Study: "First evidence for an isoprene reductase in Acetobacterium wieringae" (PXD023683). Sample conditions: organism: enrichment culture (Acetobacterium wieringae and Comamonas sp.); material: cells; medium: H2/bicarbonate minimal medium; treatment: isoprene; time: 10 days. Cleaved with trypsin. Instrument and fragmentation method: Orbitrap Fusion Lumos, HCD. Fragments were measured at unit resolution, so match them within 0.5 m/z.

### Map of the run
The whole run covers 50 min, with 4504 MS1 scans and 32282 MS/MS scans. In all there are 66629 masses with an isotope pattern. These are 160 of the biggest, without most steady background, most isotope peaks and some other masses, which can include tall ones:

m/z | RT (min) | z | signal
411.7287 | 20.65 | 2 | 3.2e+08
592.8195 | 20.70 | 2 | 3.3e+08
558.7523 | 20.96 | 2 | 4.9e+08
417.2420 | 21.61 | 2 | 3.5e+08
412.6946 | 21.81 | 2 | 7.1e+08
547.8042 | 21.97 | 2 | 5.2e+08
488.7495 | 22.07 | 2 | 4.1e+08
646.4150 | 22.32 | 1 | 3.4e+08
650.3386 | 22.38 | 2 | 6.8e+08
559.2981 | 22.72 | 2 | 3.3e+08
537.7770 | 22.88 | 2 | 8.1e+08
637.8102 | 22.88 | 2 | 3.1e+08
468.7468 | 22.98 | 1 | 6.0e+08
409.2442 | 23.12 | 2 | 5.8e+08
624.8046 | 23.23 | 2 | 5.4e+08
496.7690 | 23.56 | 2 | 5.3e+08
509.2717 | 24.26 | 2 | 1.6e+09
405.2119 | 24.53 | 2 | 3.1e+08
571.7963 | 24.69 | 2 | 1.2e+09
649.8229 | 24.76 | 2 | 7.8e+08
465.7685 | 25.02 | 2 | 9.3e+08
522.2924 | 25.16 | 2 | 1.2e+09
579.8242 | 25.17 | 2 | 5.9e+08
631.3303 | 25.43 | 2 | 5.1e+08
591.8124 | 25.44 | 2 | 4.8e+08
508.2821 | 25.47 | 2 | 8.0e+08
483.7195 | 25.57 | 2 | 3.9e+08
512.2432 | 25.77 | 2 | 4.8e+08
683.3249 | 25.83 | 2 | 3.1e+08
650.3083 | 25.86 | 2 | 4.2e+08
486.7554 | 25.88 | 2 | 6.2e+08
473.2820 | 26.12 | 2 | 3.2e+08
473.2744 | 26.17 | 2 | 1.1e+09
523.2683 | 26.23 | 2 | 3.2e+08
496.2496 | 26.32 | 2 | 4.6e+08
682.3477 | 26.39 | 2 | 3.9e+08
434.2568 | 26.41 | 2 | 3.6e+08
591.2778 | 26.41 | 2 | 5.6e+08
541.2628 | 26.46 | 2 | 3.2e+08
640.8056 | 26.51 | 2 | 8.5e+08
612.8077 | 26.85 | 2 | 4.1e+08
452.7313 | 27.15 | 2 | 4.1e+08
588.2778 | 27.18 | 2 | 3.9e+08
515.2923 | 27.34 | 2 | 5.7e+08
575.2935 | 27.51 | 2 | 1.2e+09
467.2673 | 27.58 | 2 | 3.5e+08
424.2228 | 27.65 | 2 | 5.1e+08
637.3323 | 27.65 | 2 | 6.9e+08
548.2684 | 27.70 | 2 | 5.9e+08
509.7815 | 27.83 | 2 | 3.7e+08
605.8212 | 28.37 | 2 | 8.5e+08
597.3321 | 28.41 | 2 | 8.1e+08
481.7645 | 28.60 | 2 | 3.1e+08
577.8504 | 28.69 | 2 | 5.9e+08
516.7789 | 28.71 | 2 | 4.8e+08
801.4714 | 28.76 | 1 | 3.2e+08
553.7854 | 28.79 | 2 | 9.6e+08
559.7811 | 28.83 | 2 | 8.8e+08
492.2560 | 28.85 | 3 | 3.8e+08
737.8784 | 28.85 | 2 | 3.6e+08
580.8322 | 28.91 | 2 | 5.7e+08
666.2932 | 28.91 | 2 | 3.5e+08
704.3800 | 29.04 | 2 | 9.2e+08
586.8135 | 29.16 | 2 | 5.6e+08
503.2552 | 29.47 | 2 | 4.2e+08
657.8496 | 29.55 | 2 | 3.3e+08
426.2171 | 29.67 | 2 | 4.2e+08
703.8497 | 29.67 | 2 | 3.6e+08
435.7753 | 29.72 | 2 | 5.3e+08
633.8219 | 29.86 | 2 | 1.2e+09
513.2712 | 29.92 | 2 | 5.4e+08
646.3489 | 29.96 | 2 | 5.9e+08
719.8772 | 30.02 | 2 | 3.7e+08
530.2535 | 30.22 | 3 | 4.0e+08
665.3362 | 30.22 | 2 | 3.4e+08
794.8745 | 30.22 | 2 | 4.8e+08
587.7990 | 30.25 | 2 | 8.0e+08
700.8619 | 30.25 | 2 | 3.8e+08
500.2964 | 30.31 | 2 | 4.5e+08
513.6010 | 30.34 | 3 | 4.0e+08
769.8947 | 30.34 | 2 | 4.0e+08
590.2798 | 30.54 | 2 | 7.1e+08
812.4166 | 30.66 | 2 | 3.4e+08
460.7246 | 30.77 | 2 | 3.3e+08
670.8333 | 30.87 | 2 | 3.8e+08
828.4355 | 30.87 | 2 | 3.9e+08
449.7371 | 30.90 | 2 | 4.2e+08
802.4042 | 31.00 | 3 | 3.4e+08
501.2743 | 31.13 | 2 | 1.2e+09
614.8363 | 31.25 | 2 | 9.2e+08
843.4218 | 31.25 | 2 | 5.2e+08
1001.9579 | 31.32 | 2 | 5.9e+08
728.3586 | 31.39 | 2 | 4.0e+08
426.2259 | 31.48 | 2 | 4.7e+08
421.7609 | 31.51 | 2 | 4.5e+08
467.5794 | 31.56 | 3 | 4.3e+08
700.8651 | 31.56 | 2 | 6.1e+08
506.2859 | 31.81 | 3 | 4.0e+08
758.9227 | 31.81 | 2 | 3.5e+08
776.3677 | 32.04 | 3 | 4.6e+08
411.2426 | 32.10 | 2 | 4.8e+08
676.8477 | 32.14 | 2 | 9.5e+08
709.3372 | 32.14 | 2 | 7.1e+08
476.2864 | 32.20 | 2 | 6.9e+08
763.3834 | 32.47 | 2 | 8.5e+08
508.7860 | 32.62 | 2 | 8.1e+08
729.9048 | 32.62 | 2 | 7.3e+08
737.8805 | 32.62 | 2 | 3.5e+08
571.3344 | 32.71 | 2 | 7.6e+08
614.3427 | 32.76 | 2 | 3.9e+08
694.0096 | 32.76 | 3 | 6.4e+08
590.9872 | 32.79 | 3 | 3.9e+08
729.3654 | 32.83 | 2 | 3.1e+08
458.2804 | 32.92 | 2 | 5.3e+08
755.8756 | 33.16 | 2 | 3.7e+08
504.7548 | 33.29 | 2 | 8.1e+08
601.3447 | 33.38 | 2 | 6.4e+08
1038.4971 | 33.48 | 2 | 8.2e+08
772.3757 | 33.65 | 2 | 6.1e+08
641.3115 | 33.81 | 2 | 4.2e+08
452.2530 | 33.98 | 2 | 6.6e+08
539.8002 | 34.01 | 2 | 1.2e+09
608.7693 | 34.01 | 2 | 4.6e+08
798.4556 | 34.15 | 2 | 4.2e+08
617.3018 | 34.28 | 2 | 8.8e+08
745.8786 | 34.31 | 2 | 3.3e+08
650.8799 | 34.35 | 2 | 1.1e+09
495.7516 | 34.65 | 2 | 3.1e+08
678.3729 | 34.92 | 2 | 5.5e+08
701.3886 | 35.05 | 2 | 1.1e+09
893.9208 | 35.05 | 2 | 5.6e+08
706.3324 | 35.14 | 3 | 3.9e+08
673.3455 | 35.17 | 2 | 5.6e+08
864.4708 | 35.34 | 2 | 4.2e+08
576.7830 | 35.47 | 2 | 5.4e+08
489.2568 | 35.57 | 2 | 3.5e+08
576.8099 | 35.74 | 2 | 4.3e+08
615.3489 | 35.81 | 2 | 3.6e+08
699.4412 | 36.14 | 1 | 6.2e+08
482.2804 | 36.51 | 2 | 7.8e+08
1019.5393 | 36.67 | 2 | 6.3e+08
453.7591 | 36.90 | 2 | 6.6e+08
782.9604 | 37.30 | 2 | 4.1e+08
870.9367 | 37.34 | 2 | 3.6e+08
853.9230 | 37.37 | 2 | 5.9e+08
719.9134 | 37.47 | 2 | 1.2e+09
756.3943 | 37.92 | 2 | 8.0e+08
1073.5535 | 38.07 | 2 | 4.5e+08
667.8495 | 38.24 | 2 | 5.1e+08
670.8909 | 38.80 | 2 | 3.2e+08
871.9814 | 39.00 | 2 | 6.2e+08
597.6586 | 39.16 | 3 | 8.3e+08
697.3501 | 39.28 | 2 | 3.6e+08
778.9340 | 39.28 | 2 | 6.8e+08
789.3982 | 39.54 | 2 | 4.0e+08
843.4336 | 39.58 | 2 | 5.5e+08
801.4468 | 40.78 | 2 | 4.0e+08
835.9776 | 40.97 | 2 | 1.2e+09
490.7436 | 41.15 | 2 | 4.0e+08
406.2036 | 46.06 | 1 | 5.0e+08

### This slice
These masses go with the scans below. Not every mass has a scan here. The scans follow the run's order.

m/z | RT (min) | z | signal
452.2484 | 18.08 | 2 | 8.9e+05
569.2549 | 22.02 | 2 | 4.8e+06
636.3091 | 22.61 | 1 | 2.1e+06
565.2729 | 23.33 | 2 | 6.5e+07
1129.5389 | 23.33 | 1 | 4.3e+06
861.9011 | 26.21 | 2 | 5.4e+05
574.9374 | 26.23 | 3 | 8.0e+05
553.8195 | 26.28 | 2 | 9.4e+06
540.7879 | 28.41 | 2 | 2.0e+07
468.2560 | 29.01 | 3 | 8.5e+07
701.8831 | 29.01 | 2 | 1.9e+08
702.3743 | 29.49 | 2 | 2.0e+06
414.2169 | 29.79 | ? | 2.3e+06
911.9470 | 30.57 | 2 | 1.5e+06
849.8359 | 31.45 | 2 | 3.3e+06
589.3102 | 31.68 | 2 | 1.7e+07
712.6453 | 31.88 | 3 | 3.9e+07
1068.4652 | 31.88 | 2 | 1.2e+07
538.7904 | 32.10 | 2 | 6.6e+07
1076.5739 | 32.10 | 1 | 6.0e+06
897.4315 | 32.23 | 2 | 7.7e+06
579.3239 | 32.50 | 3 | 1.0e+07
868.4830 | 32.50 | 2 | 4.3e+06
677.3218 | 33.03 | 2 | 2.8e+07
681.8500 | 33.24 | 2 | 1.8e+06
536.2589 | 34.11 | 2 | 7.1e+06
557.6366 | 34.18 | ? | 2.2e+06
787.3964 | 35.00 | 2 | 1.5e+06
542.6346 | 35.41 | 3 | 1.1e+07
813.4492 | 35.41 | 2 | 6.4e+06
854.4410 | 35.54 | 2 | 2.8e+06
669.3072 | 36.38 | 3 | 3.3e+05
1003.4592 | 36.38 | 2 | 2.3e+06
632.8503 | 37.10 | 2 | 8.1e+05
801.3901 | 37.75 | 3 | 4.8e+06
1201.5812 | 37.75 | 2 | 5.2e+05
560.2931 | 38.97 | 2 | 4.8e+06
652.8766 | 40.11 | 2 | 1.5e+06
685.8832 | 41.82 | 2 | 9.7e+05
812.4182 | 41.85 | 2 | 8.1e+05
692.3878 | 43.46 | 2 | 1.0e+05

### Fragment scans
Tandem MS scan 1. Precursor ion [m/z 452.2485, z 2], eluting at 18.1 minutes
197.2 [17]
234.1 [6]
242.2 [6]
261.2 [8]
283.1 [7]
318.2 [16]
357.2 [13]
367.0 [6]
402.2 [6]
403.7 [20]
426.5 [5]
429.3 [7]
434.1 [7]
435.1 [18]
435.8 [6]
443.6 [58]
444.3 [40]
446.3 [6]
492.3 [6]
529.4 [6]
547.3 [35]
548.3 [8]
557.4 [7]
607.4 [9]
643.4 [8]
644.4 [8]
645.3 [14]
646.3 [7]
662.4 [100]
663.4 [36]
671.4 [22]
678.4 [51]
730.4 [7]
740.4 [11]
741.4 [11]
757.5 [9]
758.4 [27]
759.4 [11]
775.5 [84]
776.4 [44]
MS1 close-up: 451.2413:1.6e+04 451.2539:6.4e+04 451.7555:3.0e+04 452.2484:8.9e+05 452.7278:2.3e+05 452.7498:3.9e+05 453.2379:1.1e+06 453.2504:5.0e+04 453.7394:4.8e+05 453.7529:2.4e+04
Candidate peptides:
1. KIDTQGNK	99%
Identified fragments: 242.2 b2+, 261.2 y2+, 318.2 y3+, 357.2 b3+, 429.3 y4-NH3+, 443.6 precursor-H2O++, 446.3 y4+, 529.4 y5-H2O+, 547.3 y5+, 548.3 y5+ 13C, 643.4 b6+, 644.4 y6-H2O+, 645.3 y6-NH3+, 646.3 y6-NH3+ 13C, 662.4 y6+, 663.4 y6+ 13C, 740.4 b7-NH3+, 757.5 b7+, 758.4 y7-NH3+, 759.4 y7-NH3+ 13C, 775.5 y7+, 776.4 y7+ 13C

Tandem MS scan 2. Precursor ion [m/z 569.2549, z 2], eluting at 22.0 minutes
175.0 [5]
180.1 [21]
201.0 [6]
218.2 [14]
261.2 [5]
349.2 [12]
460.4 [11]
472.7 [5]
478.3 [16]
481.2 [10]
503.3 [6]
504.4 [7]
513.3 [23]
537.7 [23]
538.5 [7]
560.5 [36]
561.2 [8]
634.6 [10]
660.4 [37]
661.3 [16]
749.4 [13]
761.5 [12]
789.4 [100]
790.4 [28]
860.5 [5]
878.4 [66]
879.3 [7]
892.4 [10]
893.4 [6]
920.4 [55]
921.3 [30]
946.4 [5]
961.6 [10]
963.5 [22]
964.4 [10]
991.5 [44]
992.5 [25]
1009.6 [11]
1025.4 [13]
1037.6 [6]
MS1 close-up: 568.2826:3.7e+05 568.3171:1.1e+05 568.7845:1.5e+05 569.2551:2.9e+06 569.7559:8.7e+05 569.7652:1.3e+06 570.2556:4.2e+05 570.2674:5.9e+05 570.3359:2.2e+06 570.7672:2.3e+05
Candidate peptides:
1. RMEAGDEMAK	90%
Identified fragments: 201.0 y2-NH3+, 218.2 y2+, 349.2 y3+, 478.3 y4+, 560.5 precursor-H2O++, 660.4 b6+, 661.3 b6+ 13C, 789.4 b7+, 790.4 b7+ 13C, 892.4 a8+, 920.4 b8+, 921.3 b8+ 13C, 963.5 y9-H2O+ or a9+, 991.5 b9+, 992.5 b9+ 13C

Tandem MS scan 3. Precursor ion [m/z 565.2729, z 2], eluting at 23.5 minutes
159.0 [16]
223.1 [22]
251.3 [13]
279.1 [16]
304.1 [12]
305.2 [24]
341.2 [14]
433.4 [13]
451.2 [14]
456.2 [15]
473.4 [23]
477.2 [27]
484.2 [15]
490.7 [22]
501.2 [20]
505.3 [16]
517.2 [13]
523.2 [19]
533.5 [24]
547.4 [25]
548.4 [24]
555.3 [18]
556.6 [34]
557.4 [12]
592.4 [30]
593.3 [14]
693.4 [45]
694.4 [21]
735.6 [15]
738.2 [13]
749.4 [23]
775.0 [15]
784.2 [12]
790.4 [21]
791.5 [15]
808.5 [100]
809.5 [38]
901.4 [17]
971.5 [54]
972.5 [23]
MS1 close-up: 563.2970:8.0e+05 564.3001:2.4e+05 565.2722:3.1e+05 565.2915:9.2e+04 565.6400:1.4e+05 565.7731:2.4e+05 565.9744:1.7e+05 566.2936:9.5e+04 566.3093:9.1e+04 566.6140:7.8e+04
Candidate peptides:
1. ASYDTSTVSAK	99%
Identified fragments: 159.0 b2+, 304.1 b3-H2O+, 305.2 y3+, 505.3 y5+, 556.6 precursor-H2O++, 592.4 y6+, 593.3 y6+ 13C, 693.4 y7+, 694.4 y7+ 13C, 790.4 y8-H2O+, 808.5 y8+, 809.5 y8+ 13C, 971.5 y9+, 972.5 y9+ 13C

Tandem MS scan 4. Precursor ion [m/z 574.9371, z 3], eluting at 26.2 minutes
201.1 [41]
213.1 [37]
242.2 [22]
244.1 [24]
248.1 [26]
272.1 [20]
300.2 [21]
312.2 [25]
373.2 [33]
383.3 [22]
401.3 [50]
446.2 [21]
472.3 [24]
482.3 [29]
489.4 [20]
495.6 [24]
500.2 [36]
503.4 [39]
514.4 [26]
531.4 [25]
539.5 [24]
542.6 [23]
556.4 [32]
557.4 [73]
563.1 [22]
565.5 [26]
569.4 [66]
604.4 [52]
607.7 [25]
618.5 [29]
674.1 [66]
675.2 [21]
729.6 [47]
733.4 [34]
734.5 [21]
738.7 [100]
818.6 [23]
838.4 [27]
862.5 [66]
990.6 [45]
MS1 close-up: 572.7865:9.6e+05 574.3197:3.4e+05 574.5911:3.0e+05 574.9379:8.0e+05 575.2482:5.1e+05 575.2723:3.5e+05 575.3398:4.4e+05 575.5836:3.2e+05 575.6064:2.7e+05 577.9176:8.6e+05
Candidate peptides:
1. SC(cam)EDQIKEETGASIR	99%
Identified fragments: 248.1 b2+, 446.2 y4+, 495.6 b8++ or y9++, 503.4 y5+, 569.4 precursor-H2O+++, 604.4 y6+, 674.1 y12++, 733.4 b6+ or y7+, 738.7 y13++, 818.6 y14++, 862.5 y8+, 990.6 y9+

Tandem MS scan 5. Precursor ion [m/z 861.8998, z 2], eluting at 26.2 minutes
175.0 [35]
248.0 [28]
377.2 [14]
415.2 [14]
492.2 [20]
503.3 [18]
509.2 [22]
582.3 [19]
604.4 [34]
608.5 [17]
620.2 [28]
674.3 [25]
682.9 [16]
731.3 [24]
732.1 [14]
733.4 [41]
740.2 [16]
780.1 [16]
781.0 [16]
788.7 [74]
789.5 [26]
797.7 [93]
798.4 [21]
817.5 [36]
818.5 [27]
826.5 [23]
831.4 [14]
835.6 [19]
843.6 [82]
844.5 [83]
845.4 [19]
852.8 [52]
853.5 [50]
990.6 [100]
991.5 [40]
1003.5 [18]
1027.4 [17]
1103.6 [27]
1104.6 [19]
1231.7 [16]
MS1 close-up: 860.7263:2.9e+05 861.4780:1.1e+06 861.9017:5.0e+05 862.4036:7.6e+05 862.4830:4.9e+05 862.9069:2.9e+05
The same neutral mass as scan 4, at another charge and at about the same time. The peaks in common include that scan's b2+, y5+, y6+ and y9+.
Candidate peptides:
1. SC(cam)EDQIKEETGASIR	99%
Identified fragments: 175.0 y1+, 248.0 b2+, 377.2 b3+, 492.2 b4+, 503.3 y5+, 604.4 y6+, 620.2 b5+, 733.4 y7+, 852.8 precursor-H2O++, 990.6 y9+, 991.5 y9+ 13C, 1103.6 y10+, 1104.6 y10+ 13C, 1231.7 y11+

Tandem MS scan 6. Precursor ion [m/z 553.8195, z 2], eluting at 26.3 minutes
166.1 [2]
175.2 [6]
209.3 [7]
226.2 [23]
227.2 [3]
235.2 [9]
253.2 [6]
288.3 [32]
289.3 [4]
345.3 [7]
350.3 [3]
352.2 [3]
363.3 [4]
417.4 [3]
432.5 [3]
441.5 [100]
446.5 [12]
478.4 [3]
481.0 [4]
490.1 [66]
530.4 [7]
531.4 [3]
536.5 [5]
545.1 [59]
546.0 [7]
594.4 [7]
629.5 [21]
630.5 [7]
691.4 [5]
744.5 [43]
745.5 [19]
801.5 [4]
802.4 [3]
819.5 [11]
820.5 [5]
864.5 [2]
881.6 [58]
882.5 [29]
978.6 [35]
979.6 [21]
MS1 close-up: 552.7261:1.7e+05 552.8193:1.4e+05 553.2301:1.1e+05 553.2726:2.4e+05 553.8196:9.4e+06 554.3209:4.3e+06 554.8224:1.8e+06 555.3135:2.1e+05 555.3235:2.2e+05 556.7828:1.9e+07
Candidate peptides:
1. KPHDVLEIR	99%
Identified fragments: 175.2 y1+, 209.3 b2-NH3+, 226.2 b2+, 288.3 y2+, 345.3 b3-H2O+, 363.3 b3+, 417.4 y3+, 441.5 y7++, 478.4 b4+, 490.1 y8++, 530.4 y4+, 531.4 y4+ 13C, 545.1 precursor-H2O++, 629.5 y5+, 630.5 y5+ 13C, 744.5 y6+, 745.5 y6+ 13C, 801.5 b7-H2O+, 819.5 b7+, 820.5 b7+ 13C, 864.5 y7-NH3+, 881.6 y7+, 882.5 y7+ 13C, 978.6 y8+, 979.6 y8+ 13C

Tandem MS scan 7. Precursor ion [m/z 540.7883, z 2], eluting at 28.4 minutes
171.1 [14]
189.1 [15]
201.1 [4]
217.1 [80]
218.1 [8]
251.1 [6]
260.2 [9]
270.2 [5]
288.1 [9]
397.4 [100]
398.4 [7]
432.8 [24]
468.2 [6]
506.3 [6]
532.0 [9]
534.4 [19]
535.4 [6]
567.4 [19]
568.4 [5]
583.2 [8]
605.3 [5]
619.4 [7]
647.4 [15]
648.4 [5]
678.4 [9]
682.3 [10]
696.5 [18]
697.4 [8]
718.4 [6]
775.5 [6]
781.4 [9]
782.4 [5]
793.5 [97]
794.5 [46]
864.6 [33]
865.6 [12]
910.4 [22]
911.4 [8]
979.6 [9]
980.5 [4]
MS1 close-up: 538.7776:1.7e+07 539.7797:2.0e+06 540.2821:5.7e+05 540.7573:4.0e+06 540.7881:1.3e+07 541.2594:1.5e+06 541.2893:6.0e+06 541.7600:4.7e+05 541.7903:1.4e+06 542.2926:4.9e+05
Candidate peptides:
1. TDAPEGLHIK	99%
Identified fragments: 189.1 a2+, 217.1 b2+, 260.2 a3+ or y2+, 270.2 b3-H2O+, 288.1 b3+, 397.4 y3+ or y7++, 432.8 y8++, 532.0 precursor-H2O++, 567.4 y5+, 568.4 y5+ 13C, 678.4 y6-H2O+, 696.5 y6+, 697.4 y6+ 13C, 775.5 y7-H2O+, 793.5 y7+, 794.5 y7+ 13C, 864.6 y8+, 865.6 y8+ 13C, 979.6 y9+, 980.5 y9+ 13C

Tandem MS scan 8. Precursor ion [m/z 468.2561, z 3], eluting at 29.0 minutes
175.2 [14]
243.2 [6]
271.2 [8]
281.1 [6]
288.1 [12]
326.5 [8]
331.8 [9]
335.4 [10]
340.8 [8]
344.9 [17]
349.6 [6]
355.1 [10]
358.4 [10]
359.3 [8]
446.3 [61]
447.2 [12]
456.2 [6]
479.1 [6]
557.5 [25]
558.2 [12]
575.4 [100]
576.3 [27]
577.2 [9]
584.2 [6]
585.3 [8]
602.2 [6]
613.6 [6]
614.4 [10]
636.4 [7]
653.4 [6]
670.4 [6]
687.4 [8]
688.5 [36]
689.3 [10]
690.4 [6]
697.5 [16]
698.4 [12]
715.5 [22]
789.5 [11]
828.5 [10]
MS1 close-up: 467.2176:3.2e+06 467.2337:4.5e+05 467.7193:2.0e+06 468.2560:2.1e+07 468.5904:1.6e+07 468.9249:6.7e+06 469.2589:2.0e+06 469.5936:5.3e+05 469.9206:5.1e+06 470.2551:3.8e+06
Candidate peptides:
1. IKENETLESALR	99%
Identified fragments: 175.2 y1+, 243.2 b4++, 288.1 y2+ or y5++, 344.9 y6++, 358.4 b6++, 359.3 y3+, 446.3 y4+, 447.2 y4+ 13C, 575.4 y5+, 576.3 y5+ 13C, 614.4 b5+, 636.4 y11-H2O++, 670.4 y6-H2O+, 688.5 y6+, 715.5 b6+, 789.5 y7+, 828.5 b7+

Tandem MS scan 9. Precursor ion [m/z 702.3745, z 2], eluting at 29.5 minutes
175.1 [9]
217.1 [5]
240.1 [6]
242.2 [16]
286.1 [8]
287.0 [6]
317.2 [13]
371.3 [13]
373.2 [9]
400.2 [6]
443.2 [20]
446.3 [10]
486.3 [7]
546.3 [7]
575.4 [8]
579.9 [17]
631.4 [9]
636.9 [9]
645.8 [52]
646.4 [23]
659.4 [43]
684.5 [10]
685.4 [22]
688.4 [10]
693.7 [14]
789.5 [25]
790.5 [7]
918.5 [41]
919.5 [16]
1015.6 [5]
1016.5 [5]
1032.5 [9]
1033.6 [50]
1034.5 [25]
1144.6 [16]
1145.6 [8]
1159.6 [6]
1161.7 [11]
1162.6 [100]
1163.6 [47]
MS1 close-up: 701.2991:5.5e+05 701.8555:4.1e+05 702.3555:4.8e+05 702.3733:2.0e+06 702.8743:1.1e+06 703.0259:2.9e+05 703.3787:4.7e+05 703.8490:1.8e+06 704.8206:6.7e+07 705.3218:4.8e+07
Relative to scan 8, the neutral mass is about 0.99 Da heavier. Recurring here: scan 8's y1+, y4+, y5+, y6+ and y7+.
Candidate peptides:
1. IKEN(deam)ETLESALR	99%
Identified fragments: 175.1 y1+, 242.2 b2+, 371.3 b3+, 446.3 y4+, 486.3 b4+, 575.4 y5+, 636.9 y11-H2O++, 645.8 y11++, 688.4 y6+, 693.7 precursor-H2O++, 789.5 y7+, 790.5 y7+ 13C, 918.5 y8+, 919.5 y8+ 13C, 1015.6 y9-H2O+, 1016.5 y9-NH3+, 1033.6 y9+, 1034.5 y9+ 13C, 1144.6 y10-H2O+, 1162.6 y10+, 1163.6 y10+ 13C

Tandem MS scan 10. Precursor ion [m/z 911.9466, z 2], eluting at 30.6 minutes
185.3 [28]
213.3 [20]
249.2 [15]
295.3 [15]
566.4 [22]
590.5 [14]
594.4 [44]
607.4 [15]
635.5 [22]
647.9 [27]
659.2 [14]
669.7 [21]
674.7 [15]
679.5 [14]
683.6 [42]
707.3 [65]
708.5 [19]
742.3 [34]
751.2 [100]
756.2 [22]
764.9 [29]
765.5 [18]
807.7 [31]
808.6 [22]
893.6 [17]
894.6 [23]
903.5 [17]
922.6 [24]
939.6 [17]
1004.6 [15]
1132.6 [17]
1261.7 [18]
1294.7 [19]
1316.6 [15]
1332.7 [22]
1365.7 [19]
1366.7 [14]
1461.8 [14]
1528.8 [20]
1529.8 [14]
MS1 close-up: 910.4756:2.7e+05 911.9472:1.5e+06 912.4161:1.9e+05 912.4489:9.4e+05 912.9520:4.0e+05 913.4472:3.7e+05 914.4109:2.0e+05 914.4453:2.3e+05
Candidate peptides:
1. LVEDHITNKEDAYIY	99%
Identified fragments: 185.3 a2+, 213.3 b2+, 295.3 y2+, 566.4 a5+, 590.5 b10++, 594.4 b5+, 647.9 b11++, 679.5 a6+, 683.6 b12++, 707.3 b6+, 708.5 b6+ 13C, 808.6 b7+, 894.6 a8+, 922.6 b8+, 1294.7 b11+, 1365.7 b12+, 1366.7 y11+, 1528.8 b13+, 1529.8 b13+ 13C

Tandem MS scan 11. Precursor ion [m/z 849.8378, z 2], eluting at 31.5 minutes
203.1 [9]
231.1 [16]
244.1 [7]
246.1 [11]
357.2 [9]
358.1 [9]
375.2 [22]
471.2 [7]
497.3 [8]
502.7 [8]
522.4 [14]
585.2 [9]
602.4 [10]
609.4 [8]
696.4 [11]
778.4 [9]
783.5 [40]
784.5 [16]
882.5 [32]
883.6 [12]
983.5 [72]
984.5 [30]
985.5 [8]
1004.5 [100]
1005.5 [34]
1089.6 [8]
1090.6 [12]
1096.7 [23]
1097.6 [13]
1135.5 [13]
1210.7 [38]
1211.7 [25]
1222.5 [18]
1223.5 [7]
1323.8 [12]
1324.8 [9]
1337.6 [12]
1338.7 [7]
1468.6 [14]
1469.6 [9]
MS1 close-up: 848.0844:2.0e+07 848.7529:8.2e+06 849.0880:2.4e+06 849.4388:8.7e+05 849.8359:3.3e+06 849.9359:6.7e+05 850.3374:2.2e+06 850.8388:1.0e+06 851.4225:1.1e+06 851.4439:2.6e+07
Candidate peptides:
1. TEMDSMPEEMDEVR	90%
Identified fragments: 203.1 a2+, 231.1 b2+, 502.7 y8++, 778.4 y6+, 1004.5 y8+, 1005.5 y8+ 13C, 1135.5 y9+, 1222.5 y10+, 1223.5 y10+ 13C, 1337.6 y11+, 1338.7 y11+ 13C, 1468.6 y12+, 1469.6 y12+ 13C

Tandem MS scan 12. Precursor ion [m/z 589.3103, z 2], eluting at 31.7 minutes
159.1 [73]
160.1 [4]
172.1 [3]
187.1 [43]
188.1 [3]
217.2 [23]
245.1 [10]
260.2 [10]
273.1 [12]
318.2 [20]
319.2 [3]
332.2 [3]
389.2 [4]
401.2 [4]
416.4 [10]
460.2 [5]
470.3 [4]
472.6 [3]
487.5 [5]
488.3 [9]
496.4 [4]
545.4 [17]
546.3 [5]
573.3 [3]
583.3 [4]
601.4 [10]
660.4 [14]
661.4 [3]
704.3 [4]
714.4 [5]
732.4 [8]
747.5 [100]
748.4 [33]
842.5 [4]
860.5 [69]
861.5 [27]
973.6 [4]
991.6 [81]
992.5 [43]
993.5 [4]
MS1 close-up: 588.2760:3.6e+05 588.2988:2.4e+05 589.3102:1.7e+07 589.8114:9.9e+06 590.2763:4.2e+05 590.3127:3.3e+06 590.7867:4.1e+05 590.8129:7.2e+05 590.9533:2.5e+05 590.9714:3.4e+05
Candidate peptides:
1. SVMLSDEGVIK	99%
Identified fragments: 159.1 a2+, 187.1 b2+, 260.2 y2+, 273.1 y5++, 318.2 b3+, 416.4 y4+, 496.4 y9++, 545.4 y5+, 546.3 y5+ 13C, 660.4 y6+, 661.4 y6+ 13C, 747.5 y7+, 748.4 y7+ 13C, 842.5 y8-H2O+, 860.5 y8+, 861.5 y8+ 13C, 973.6 y9-H2O+, 991.6 y9+, 992.5 y9+ 13C

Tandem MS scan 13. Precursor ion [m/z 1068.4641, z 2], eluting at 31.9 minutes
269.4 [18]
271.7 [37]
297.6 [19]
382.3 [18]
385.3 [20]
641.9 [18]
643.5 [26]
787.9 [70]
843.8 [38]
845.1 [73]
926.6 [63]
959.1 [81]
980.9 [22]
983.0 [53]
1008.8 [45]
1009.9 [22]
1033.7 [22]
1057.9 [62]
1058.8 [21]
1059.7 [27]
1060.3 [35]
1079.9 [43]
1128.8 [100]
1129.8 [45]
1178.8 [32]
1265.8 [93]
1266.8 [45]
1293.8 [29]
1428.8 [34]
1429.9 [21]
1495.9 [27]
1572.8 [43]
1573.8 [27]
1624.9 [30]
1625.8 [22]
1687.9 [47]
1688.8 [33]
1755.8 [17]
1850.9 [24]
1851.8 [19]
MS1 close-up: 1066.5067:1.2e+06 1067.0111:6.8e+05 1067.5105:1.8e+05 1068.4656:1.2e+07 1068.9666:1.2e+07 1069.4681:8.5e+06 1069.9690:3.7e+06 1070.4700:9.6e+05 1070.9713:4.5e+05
Candidate peptides:
1. ATLYDGSYHAVDSDEMSFK	99%
Identified fragments: 269.4 b3-NH3+, 843.8 y7+, 1008.8 b9+, 1009.9 b9+ 13C, 1057.9 y9+, 1058.8 y9+ 13C, 1059.7 precursor-H2O++, 1079.9 b10+, 1128.8 y10+, 1129.8 y10+ 13C, 1178.8 b11+, 1265.8 y11+, 1266.8 y11+ 13C, 1293.8 b12+, 1428.8 y12+, 1429.9 y12+ 13C, 1495.9 b14+, 1572.8 y14+, 1573.8 y14+ 13C, 1624.9 b15+, 1625.8 b15+ 13C, 1687.9 y15+, 1688.8 y15+ 13C, 1755.8 b16+, 1850.9 y16+, 1851.8 y16+ 13C

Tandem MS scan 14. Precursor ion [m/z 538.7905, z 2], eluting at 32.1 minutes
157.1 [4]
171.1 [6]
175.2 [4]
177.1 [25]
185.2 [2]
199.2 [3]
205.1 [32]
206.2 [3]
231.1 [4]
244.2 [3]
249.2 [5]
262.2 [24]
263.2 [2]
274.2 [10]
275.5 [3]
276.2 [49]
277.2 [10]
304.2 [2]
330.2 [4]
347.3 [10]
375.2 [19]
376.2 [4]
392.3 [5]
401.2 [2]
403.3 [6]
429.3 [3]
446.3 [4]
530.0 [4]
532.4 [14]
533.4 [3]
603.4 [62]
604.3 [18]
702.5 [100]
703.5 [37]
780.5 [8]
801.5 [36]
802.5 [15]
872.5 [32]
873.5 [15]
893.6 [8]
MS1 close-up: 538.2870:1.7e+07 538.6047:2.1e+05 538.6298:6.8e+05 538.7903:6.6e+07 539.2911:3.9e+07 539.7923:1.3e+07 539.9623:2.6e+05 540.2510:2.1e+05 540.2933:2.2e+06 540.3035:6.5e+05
Candidate peptides:
1. GFAVVAEEVR	99%
Identified fragments: 157.1 y1-H2O+, 175.2 y1+, 177.1 a2+, 205.1 b2+, 274.2 y2+, 276.2 b3+, 347.3 a4+, 375.2 b4+, 376.2 b4+ 13C, 392.3 y7-H2O++, 403.3 y3+, 446.3 a5+, 530.0 precursor-H2O++, 532.4 y4+, 533.4 y4+ 13C, 603.4 y5+, 604.3 y5+ 13C, 702.5 y6+, 703.5 y6+ 13C, 801.5 y7+, 802.5 y7+ 13C, 872.5 y8+, 873.5 y8+ 13C

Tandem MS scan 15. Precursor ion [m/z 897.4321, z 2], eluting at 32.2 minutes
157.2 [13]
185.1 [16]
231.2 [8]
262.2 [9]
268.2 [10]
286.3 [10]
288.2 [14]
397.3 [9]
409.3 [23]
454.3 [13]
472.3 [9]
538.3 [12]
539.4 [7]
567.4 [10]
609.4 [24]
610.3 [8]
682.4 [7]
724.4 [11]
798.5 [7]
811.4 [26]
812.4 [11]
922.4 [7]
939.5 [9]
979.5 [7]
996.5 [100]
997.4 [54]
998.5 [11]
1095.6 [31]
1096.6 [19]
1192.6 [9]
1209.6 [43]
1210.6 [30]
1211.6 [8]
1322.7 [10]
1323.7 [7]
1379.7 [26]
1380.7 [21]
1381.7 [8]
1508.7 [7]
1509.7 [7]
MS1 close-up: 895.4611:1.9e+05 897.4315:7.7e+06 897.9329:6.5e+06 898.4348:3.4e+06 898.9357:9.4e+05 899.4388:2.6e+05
Candidate peptides:
1. ALTEGLNVGQSDAEFDK	99%
Identified fragments: 157.2 a2+, 185.1 b2+, 262.2 y2+, 268.2 b3-H2O+, 286.3 b3+, 397.3 b4-H2O+, 409.3 y3+, 454.3 b5-H2O+, 472.3 b5+, 538.3 y4+, 567.4 b6-H2O+, 609.4 y5+, 610.3 y5+ 13C, 682.4 b7-NH3+, 724.4 y6+, 798.5 b8+, 811.4 y7+, 812.4 y7+ 13C, 922.4 y8-NH3+, 939.5 y8+, 979.5 y9-NH3+, 996.5 y9+, 997.4 y9+ 13C, 1095.6 y10+, 1096.6 y10+ 13C, 1192.6 y11-NH3+, 1209.6 y11+, 1210.6 y11+ 13C, 1322.7 y12+, 1323.7 y12+ 13C, 1379.7 y13+, 1380.7 y13+ 13C, 1508.7 y14+, 1509.7 y14+ 13C

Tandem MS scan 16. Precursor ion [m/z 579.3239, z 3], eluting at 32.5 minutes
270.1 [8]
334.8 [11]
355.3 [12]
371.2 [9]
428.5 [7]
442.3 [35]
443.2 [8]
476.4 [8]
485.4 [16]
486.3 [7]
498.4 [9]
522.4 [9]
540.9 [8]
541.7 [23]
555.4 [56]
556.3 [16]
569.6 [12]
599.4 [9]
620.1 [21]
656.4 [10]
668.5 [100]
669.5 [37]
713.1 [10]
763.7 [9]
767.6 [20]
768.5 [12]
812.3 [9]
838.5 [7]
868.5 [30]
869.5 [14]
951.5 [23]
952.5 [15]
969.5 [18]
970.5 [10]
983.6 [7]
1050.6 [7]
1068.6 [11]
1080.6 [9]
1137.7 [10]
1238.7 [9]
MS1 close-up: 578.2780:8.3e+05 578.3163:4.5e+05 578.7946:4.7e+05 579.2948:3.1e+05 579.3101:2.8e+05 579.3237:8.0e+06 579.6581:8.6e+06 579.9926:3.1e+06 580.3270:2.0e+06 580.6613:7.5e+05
Candidate peptides:
1. LPTSVTGPDTVILSHAK	99%
Identified fragments: 334.8 y6++, 355.3 y3+, 442.3 y4+, 443.2 y4+ 13C, 476.4 b10-H2O++, 485.4 b10++, 498.4 b5+, 540.9 y10++, 541.7 y16+++, 555.4 y5+, 556.3 y5+ 13C, 569.6 y11++, 599.4 b6+, 620.1 y12++, 656.4 b7+, 668.5 y6+, 713.1 y14++, 763.7 y15++, 767.6 y7+, 768.5 y7+ 13C, 812.3 y16++, 868.5 y8+ or b9+, 951.5 b10-H2O+, 952.5 b10-H2O+ 13C, 969.5 b10+, 970.5 b10+ 13C, 983.6 y9+, 1050.6 b11-H2O+, 1068.6 b11+, 1080.6 y10+, 1137.7 y11+, 1238.7 y12+

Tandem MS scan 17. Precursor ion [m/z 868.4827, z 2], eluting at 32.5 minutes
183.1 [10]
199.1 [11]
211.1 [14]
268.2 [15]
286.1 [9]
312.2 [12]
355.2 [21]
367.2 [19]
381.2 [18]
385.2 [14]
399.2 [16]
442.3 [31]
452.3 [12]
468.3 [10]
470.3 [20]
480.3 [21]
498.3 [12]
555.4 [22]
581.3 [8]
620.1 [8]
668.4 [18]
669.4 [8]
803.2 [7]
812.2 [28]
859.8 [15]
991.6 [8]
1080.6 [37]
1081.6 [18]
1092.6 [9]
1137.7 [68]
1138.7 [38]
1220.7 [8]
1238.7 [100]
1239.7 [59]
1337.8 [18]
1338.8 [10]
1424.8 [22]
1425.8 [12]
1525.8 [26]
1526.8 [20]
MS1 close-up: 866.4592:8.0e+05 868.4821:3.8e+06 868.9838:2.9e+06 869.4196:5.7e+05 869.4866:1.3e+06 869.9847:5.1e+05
The same neutral mass as scan 16, in a different charge state and at about the same time. Shared peaks include scan 16's y4+, y5+, y6+, y10+, y11+, y12+, y12++ and y16++.
Candidate peptides:
1. LPTSVTGPDTVILSHAK	99%
Identified fragments: 183.1 a2+, 211.1 b2+, 312.2 b3+, 355.2 y3+, 381.2 b4-H2O+, 399.2 b4+, 442.3 y4+, 470.3 a5+, 480.3 b5-H2O+, 498.3 b5+, 555.4 y5+, 581.3 b6-H2O+, 620.1 y12++, 668.4 y6+, 803.2 y16-H2O++, 812.2 y16++, 859.8 precursor-H2O++, 1080.6 y10+, 1081.6 y10+ 13C, 1137.7 y11+, 1138.7 y11+ 13C, 1220.7 y12-H2O+, 1238.7 y12+, 1239.7 y12+ 13C, 1337.8 y13+, 1338.8 y13+ 13C, 1424.8 y14+, 1425.8 y14+ 13C, 1525.8 y15+, 1526.8 y15+ 13C

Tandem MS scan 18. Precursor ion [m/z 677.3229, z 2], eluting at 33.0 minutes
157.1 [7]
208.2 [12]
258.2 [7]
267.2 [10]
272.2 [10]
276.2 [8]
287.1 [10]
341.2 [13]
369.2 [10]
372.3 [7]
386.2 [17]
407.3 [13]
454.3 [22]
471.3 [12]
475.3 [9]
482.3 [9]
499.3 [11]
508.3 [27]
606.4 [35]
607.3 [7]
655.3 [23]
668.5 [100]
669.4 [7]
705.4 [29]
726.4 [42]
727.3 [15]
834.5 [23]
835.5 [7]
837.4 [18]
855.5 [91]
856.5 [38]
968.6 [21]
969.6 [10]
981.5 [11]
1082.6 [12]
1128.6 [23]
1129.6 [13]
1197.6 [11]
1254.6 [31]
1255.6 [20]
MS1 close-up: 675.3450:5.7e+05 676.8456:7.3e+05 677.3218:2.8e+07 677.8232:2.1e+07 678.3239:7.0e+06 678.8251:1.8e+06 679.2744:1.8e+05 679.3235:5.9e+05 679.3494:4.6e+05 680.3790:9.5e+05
Candidate peptides:
1. VGDNIEAFTMEK	99%
Identified fragments: 157.1 b2+, 258.2 y2-H2O+, 272.2 b3+, 276.2 y2+, 369.2 b4-NH3+, 386.2 b4+, 407.3 y3+, 471.3 a5+, 482.3 b5-NH3+, 499.3 b5+, 508.3 y4+, 655.3 y5+, 668.5 precursor-H2O++, 726.4 y6+, 727.3 y6+ 13C, 837.4 y7-H2O+, 855.5 y7+, 856.5 y7+ 13C, 968.6 y8+, 969.6 y8+ 13C, 1082.6 y9+, 1197.6 y10+, 1254.6 y11+, 1255.6 y11+ 13C

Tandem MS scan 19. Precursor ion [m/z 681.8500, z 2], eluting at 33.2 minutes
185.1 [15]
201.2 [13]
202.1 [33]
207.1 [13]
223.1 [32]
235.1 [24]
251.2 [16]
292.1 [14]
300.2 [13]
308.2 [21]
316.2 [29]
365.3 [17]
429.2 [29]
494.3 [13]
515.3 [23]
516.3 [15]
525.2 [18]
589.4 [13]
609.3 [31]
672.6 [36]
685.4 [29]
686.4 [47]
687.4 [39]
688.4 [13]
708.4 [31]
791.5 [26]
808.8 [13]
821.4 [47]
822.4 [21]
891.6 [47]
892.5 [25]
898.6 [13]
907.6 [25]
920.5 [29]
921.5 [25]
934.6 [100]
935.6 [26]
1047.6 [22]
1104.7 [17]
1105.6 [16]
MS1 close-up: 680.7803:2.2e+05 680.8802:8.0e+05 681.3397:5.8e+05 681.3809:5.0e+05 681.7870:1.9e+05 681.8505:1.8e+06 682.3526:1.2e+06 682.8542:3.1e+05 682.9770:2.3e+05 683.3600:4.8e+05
Candidate peptides:
1. NSNIILVDESMK	99%
Identified fragments: 185.1 b2-NH3+, 202.1 b2+, 316.2 b3+, 365.3 y3+, 429.2 b4+, 494.3 y4+, 515.3 y9-H2O++, 525.2 b5-NH3+, 609.3 y5+, 672.6 precursor-H2O++, 708.4 y6+, 821.4 y7+, 822.4 y7+ 13C, 934.6 y8+, 935.6 y8+ 13C, 1047.6 y9+

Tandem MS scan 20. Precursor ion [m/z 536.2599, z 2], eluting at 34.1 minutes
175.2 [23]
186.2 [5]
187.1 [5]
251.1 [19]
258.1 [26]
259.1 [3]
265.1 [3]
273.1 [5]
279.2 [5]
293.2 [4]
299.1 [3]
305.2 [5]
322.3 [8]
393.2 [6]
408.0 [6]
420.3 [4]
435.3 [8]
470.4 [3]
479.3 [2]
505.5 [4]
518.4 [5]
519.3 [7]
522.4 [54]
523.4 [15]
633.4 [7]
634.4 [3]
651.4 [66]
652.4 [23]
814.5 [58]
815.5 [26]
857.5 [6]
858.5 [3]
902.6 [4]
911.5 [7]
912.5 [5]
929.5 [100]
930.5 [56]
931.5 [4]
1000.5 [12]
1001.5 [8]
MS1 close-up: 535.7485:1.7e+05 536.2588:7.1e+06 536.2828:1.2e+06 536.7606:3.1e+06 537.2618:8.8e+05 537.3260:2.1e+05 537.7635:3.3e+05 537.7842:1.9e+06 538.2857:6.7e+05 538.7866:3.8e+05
Candidate peptides:
1. AADYESLFR	50%
2. AADYESIFR	50%
Identified fragments for the leading candidate: 175.2 y1+, 258.1 b3+, 305.2 y2-NH3+, 322.3 y2+, 393.2 a4+, 435.3 y3+, 522.4 y4+, 523.4 y4+ 13C, 633.4 y5-H2O+, 651.4 y5+, 652.4 y5+ 13C, 814.5 y6+, 815.5 y6+ 13C, 911.5 y7-H2O+, 929.5 y7+, 930.5 y7+ 13C, 1000.5 y8+, 1001.5 y8+ 13C

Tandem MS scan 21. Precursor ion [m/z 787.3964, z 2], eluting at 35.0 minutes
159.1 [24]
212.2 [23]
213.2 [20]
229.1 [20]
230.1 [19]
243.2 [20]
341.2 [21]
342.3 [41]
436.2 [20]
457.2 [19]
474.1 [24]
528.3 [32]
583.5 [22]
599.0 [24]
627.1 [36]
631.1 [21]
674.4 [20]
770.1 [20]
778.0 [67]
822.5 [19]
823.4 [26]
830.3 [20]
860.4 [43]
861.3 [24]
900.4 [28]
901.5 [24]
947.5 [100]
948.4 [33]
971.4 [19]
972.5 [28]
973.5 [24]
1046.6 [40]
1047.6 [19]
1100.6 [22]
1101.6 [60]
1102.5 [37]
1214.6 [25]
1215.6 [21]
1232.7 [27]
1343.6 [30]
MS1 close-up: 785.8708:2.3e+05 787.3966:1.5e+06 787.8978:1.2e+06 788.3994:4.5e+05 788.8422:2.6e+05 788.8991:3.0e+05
Candidate peptides:
1. IDIWVSGENNELGK	90%
Identified fragments: 159.1 imm W, 229.1 b2+, 342.3 b3+, 528.3 b4+, 674.4 y6+, 778.0 precursor-H2O++, 860.4 y8+, 861.3 y8+ 13C, 900.4 b8+, 947.5 y9+, 948.4 y9+ 13C, 1046.6 y10+, 1047.6 y10+ 13C, 1100.6 a10+, 1214.6 y11-H2O+, 1232.7 y11+

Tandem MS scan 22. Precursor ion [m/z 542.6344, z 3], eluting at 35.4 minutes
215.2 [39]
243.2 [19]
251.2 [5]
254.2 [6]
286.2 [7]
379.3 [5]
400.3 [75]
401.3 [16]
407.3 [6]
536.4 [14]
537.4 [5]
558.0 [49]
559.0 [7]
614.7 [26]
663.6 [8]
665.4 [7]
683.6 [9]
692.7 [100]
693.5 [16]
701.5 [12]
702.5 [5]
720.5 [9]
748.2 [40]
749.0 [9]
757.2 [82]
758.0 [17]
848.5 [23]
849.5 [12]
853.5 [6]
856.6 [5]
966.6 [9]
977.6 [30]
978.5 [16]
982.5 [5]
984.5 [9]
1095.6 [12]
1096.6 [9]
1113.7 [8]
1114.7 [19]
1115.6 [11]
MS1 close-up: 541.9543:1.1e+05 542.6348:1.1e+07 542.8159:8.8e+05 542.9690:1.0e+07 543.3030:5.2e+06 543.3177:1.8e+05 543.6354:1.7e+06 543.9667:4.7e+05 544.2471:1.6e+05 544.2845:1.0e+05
Candidate peptides:
1. IEGVLHEFSTIPGVK	99%
Identified fragments: 215.2 a2+, 243.2 b2+, 286.2 y3-NH3+, 400.3 y4+, 401.3 y4+ 13C, 558.0 y10++, 614.7 y11++, 683.6 y13-H2O++ or y7-H2O+, 692.7 y13++, 701.5 y7+, 702.5 y7+ 13C, 748.2 y14-H2O++, 757.2 y14++, 848.5 y8+, 849.5 y8+ 13C, 977.6 y9+, 978.5 y9+ 13C, 1095.6 b10-H2O+, 1096.6 b10-H2O+ 13C, 1113.7 b10+, 1114.7 y10+, 1115.6 y10+ 13C

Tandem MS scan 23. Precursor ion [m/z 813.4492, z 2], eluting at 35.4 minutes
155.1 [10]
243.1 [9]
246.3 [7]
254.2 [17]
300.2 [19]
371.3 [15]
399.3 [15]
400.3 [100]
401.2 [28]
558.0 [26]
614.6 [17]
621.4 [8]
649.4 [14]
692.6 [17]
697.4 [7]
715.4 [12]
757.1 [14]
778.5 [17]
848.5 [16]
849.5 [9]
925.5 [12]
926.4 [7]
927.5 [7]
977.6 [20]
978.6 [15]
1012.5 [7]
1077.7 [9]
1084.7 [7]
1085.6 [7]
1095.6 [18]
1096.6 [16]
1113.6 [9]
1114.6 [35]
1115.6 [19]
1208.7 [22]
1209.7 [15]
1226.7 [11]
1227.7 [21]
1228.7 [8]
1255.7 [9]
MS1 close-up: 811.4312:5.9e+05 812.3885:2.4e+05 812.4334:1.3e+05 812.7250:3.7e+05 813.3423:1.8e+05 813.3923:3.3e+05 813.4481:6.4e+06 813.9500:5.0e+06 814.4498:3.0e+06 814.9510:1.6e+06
The same neutral mass as scan 22, in a different charge state and at about the same time. The peaks in common include that scan's b10+, y4+, y8+, y9+, y10+, y10++, y13++ and y14++.
Candidate peptides:
1. IEGVLHEFSTIPGVK	99%
Identified fragments: 243.1 b2+, 246.3 y2+, 300.2 b3+, 371.3 a4+, 399.3 b4+, 400.3 y4+, 401.2 y4+ 13C, 558.0 y10++, 614.6 y6+ or y11++, 621.4 a6+, 649.4 b6+, 692.6 y13++, 757.1 y14++, 778.5 b7+, 848.5 y8+, 849.5 y8+ 13C, 925.5 b8+, 926.4 b8+ 13C, 977.6 y9+, 978.6 y9+ 13C, 1012.5 b9+, 1085.6 a10+, 1095.6 b10-H2O+, 1113.6 b10+, 1114.6 y10+, 1115.6 y10+ 13C, 1208.7 b11-H2O+, 1226.7 b11+, 1227.7 y11+, 1228.7 y11+ 13C

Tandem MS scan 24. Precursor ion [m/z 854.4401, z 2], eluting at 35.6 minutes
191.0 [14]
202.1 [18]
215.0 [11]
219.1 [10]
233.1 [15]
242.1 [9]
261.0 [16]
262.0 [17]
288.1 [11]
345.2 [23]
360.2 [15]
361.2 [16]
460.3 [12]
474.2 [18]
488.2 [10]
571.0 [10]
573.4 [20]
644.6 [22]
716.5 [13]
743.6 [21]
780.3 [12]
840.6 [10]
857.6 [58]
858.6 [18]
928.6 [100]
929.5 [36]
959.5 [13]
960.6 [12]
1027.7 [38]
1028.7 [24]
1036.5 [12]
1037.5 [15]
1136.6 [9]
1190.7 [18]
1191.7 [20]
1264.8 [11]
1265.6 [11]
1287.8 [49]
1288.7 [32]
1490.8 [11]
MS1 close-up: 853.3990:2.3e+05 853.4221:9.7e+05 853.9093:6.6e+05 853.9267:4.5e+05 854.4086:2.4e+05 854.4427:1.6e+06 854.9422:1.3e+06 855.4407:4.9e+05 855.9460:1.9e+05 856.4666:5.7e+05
Candidate peptides:
1. SMSDPYVANGIVIVSR	99%
Identified fragments: 191.0 a2+, 202.1 b2-NH3+, 219.1 b2+, 288.1 b3-H2O+, 361.2 y3+, 573.4 y5+, 644.6 y12++, 743.6 y7+, 780.3 b7+, 857.6 y8+, 858.6 y8+ 13C, 928.6 y9+, 929.5 y9+ 13C, 1027.7 y10+, 1028.7 y10+ 13C, 1190.7 y11+, 1287.8 y12+, 1288.7 y12+ 13C

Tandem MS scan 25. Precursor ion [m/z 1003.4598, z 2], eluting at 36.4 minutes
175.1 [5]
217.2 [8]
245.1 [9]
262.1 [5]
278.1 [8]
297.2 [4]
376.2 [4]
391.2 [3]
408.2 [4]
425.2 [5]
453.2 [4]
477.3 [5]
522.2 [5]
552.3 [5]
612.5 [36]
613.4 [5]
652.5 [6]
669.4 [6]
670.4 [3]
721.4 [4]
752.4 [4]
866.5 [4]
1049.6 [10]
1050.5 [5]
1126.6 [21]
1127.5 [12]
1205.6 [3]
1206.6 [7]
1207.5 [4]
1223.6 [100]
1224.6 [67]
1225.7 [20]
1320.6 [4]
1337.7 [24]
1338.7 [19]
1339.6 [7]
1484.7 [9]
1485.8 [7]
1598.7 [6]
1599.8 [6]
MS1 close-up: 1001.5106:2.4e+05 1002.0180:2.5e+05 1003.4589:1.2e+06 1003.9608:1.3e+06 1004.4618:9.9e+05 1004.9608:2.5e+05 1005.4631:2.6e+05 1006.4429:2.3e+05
Candidate peptides:
1. MLYNFNPPYNAEVYDR	99%
Identified fragments: 175.1 y1+, 217.2 a2+, 245.1 b2+, 391.2 b3-NH3+, 408.2 b3+, 453.2 y3+, 522.2 b4+, 552.3 y4+, 612.5 y10++, 652.5 b5-NH3+, 669.4 b5+, 752.4 y6+, 866.5 y7+, 1126.6 y9+, 1127.5 y9+ 13C, 1205.6 y10-H2O+, 1206.6 y10-NH3+, 1207.5 y10-NH3+ 13C, 1223.6 y10+, 1224.6 y10+ 13C, 1320.6 y11-NH3+, 1337.7 y11+, 1338.7 y11+ 13C, 1484.7 y12+, 1485.8 y12+ 13C, 1598.7 y13+, 1599.8 y13+ 13C

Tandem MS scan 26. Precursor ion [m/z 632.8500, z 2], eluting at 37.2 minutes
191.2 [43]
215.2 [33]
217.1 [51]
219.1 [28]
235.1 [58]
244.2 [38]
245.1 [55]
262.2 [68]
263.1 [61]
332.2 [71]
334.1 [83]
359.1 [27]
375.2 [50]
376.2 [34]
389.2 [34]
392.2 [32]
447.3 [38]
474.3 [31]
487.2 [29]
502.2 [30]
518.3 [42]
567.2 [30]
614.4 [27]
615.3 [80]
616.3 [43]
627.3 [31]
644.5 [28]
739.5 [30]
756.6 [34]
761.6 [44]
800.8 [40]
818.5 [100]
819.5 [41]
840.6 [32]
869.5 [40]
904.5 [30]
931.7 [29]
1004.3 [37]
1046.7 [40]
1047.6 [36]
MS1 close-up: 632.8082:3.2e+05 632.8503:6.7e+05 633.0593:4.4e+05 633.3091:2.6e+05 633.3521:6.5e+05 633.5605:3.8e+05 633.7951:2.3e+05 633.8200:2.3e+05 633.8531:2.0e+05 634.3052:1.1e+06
Candidate peptides:
1. FADLGPIAYAVK	90%
Identified fragments: 191.2 a2+, 219.1 b2+, 334.1 b3+, 447.3 b4+, 487.2 b5-NH3+, 761.6 y7+, 818.5 y8+, 819.5 y8+ 13C, 931.7 y9+, 1046.7 y10+

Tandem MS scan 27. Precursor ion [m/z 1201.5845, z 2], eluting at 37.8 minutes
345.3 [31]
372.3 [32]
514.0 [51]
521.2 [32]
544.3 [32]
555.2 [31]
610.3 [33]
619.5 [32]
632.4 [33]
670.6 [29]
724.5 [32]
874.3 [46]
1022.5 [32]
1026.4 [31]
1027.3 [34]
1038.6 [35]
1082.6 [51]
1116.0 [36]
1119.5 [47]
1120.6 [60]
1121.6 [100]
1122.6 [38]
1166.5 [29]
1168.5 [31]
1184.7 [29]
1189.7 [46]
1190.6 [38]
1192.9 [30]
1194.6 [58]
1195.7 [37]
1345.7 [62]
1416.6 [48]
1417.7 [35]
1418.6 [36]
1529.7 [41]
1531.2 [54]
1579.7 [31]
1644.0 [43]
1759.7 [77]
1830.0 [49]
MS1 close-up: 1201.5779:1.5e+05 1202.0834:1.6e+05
Candidate peptides:
1. KGDVMIDNIAGVYTEFQSGETK	90%
Identified fragments: 521.2 y5+, 1026.4 y9+, 1189.7 y10+, 1190.6 y10+ 13C, 1192.9 precursor-H2O++, 1345.7 y12+, 1416.6 y13+, 1417.7 y13+ 13C, 1529.7 y14+, 1644.0 y15+

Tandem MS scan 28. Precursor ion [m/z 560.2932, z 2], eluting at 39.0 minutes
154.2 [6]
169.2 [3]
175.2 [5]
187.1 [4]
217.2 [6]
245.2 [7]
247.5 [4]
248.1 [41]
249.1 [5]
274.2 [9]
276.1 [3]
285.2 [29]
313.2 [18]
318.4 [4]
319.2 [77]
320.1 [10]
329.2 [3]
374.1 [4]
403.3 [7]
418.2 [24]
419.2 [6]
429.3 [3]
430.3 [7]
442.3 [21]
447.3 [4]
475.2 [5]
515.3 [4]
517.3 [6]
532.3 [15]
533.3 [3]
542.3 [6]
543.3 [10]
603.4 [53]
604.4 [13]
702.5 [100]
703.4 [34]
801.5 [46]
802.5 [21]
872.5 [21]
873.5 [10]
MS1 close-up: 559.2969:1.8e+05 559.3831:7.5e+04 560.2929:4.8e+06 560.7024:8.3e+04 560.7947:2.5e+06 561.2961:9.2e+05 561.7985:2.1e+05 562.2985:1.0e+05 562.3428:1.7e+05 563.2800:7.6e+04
Against scan 14, this peptide measures about 43.01 Da heavier. Shared peaks include scan 14's y1+, y2+, y3+, y4+, y5+, y6+, y7+ and y8+. Shifted by that mass: that scan's b2+ to 248.1, b3+ to 319.2, b4+ to 418.2.
Candidate peptides:
1. (carb)-GFAVVAEEVR	85%
Identified fragments: 175.2 y1+, 248.1 b2+, 274.2 y2+, 319.2 b3+, 403.3 y3+, 418.2 b4+, 419.2 b4+ 13C, 515.3 y4-NH3+, 517.3 b5+, 532.3 y4+, 533.3 y4+ 13C, 603.4 y5+, 604.4 y5+ 13C, 702.5 y6+, 703.4 y6+ 13C, 801.5 y7+, 802.5 y7+ 13C, 872.5 y8+, 873.5 y8+ 13C

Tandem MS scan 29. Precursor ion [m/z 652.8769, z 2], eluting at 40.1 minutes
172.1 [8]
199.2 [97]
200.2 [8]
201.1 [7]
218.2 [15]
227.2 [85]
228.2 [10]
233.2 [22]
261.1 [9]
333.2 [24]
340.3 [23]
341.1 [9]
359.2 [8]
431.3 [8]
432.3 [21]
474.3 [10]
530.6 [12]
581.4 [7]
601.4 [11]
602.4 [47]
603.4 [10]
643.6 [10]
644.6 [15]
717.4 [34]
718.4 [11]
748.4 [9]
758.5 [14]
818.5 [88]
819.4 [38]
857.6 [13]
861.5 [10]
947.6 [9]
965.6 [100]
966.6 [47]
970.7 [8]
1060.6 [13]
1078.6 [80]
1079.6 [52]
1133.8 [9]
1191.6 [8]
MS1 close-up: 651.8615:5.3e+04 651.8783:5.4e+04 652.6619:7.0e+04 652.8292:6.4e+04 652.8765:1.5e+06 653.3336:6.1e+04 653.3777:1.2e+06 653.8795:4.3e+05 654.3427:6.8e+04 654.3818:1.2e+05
Candidate peptides:
1. LLLFTDGLVDAK	99%
Identified fragments: 199.2 a2+, 218.2 y2+, 227.2 b2+, 333.2 y3+, 340.3 b3+, 359.2 y7++, 432.3 y4+, 474.3 y9-H2O++, 602.4 y6+, 603.4 y6+ 13C, 717.4 y7+, 718.4 y7+ 13C, 818.5 y8+, 819.4 y8+ 13C, 947.6 y9-H2O+, 965.6 y9+, 966.6 y9+ 13C, 1060.6 y10-H2O+, 1078.6 y10+, 1079.6 y10+ 13C, 1191.6 y11+

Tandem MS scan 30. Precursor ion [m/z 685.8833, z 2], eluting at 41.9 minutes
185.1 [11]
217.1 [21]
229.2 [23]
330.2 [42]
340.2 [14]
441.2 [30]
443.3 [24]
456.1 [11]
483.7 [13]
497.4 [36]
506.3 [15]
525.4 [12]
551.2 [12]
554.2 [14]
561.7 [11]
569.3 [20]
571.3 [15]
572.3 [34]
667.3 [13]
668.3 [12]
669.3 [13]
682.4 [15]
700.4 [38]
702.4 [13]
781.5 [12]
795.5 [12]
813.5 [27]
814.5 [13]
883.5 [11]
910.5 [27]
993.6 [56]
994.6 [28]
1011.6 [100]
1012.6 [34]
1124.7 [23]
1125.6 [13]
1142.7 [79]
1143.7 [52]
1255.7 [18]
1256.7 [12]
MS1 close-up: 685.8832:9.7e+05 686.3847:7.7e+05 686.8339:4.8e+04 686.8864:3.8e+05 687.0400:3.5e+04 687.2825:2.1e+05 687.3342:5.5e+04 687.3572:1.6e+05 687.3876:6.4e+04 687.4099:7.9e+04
Candidate peptides:
1. TDLLKPIETMIP	99%
Identified fragments: 217.1 b2+, 229.2 y2+, 330.2 b3+, 443.3 b4+, 456.1 b8++ or y8-H2O++, 554.2 b5-NH3+, 571.3 b5+, 781.5 b7+, 910.5 b8+, 993.6 b9-H2O+, 1011.6 b9+, 1012.6 b9+ 13C, 1124.7 b10-H2O+, 1142.7 b10+, 1143.7 b10+ 13C, 1255.7 b11+, 1256.7 b11+ 13C

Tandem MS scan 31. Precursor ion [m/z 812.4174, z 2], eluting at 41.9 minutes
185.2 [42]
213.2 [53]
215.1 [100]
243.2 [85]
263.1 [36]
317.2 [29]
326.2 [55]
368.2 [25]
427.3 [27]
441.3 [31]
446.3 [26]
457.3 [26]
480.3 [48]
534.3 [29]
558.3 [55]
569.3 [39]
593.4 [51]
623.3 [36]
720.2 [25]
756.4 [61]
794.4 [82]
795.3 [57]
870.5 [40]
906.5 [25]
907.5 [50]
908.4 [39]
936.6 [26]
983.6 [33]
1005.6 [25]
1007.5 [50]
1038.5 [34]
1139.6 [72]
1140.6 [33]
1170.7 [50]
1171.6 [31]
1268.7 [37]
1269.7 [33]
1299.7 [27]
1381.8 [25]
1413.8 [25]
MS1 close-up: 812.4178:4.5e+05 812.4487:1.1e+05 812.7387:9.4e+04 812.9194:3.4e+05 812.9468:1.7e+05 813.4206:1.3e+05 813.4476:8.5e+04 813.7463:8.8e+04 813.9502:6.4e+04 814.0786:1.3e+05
Candidate peptides:
1. EILETMLSNFEVAK	99%
Identified fragments: 215.1 a2+, 243.2 b2+, 317.2 y3+, 446.3 y4+, 457.3 a4+, 558.3 a5+, 593.4 y5+, 794.4 y7+, 907.5 y8+, 1038.5 y9+, 1139.6 y10+, 1140.6 y10+ 13C, 1268.7 y11+, 1269.7 y11+ 13C, 1381.8 y12+

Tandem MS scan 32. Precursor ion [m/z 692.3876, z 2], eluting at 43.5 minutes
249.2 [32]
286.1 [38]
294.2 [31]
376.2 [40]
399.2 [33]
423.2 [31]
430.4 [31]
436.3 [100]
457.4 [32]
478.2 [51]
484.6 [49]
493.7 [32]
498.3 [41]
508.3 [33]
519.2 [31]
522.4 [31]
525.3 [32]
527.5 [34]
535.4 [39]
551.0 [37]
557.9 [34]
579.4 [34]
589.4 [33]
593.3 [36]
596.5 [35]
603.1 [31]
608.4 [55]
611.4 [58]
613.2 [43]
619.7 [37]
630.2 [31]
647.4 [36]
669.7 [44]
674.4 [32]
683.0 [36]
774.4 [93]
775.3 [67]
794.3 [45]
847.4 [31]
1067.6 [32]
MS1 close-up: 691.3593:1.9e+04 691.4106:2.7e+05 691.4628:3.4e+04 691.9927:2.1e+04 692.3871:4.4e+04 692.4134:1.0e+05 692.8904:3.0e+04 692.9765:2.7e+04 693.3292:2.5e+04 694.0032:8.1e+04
Candidate peptides: unidentified

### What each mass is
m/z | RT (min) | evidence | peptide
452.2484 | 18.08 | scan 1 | KIDTQGNK
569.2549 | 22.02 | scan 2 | RMEAGDEMAK
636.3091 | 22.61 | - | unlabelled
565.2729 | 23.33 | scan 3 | ASYDTSTVSAK
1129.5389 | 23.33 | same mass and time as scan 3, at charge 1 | ASYDTSTVSAK
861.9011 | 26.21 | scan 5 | SC(cam)EDQIKEETGASIR
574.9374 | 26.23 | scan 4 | SC(cam)EDQIKEETGASIR
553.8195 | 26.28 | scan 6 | KPHDVLEIR
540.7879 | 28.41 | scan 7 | TDAPEGLHIK
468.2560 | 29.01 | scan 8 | IKENETLESALR
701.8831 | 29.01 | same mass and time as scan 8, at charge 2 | IKENETLESALR
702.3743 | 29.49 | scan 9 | IKEN(deam)ETLESALR
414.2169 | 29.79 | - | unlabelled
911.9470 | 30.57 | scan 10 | LVEDHITNKEDAYIY
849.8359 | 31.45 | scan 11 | TEMDSMPEEMDEVR
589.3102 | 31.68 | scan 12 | SVMLSDEGVIK
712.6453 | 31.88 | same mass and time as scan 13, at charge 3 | ATLYDGSYHAVDSDEMSFK
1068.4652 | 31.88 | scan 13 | ATLYDGSYHAVDSDEMSFK
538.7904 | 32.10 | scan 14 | GFAVVAEEVR
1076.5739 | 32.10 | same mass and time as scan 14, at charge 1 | GFAVVAEEVR
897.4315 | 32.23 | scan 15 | ALTEGLNVGQSDAEFDK
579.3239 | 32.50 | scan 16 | LPTSVTGPDTVILSHAK
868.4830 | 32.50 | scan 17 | LPTSVTGPDTVILSHAK
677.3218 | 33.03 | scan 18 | VGDNIEAFTMEK
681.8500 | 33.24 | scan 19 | NSNIILVDESMK
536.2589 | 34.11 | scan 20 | AADYESLFR (I or L uncertain)
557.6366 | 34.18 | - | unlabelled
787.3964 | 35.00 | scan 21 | IDIWVSGENNELGK
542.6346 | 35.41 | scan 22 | IEGVLHEFSTIPGVK
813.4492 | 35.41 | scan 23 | IEGVLHEFSTIPGVK
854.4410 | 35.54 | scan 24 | SMSDPYVANGIVIVSR
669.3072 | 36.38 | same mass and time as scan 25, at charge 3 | MLYNFNPPYNAEVYDR
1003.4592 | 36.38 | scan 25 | MLYNFNPPYNAEVYDR
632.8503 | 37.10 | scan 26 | FADLGPIAYAVK
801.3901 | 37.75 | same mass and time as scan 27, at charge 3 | KGDVMIDNIAGVYTEFQSGETK
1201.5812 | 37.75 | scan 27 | KGDVMIDNIAGVYTEFQSGETK
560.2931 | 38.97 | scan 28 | (carb)-GFAVVAEEVR
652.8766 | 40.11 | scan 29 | LLLFTDGLVDAK
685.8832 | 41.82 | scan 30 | TDLLKPIETMIP
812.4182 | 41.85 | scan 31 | EILETMLSNFEVAK
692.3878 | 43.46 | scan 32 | unlabelled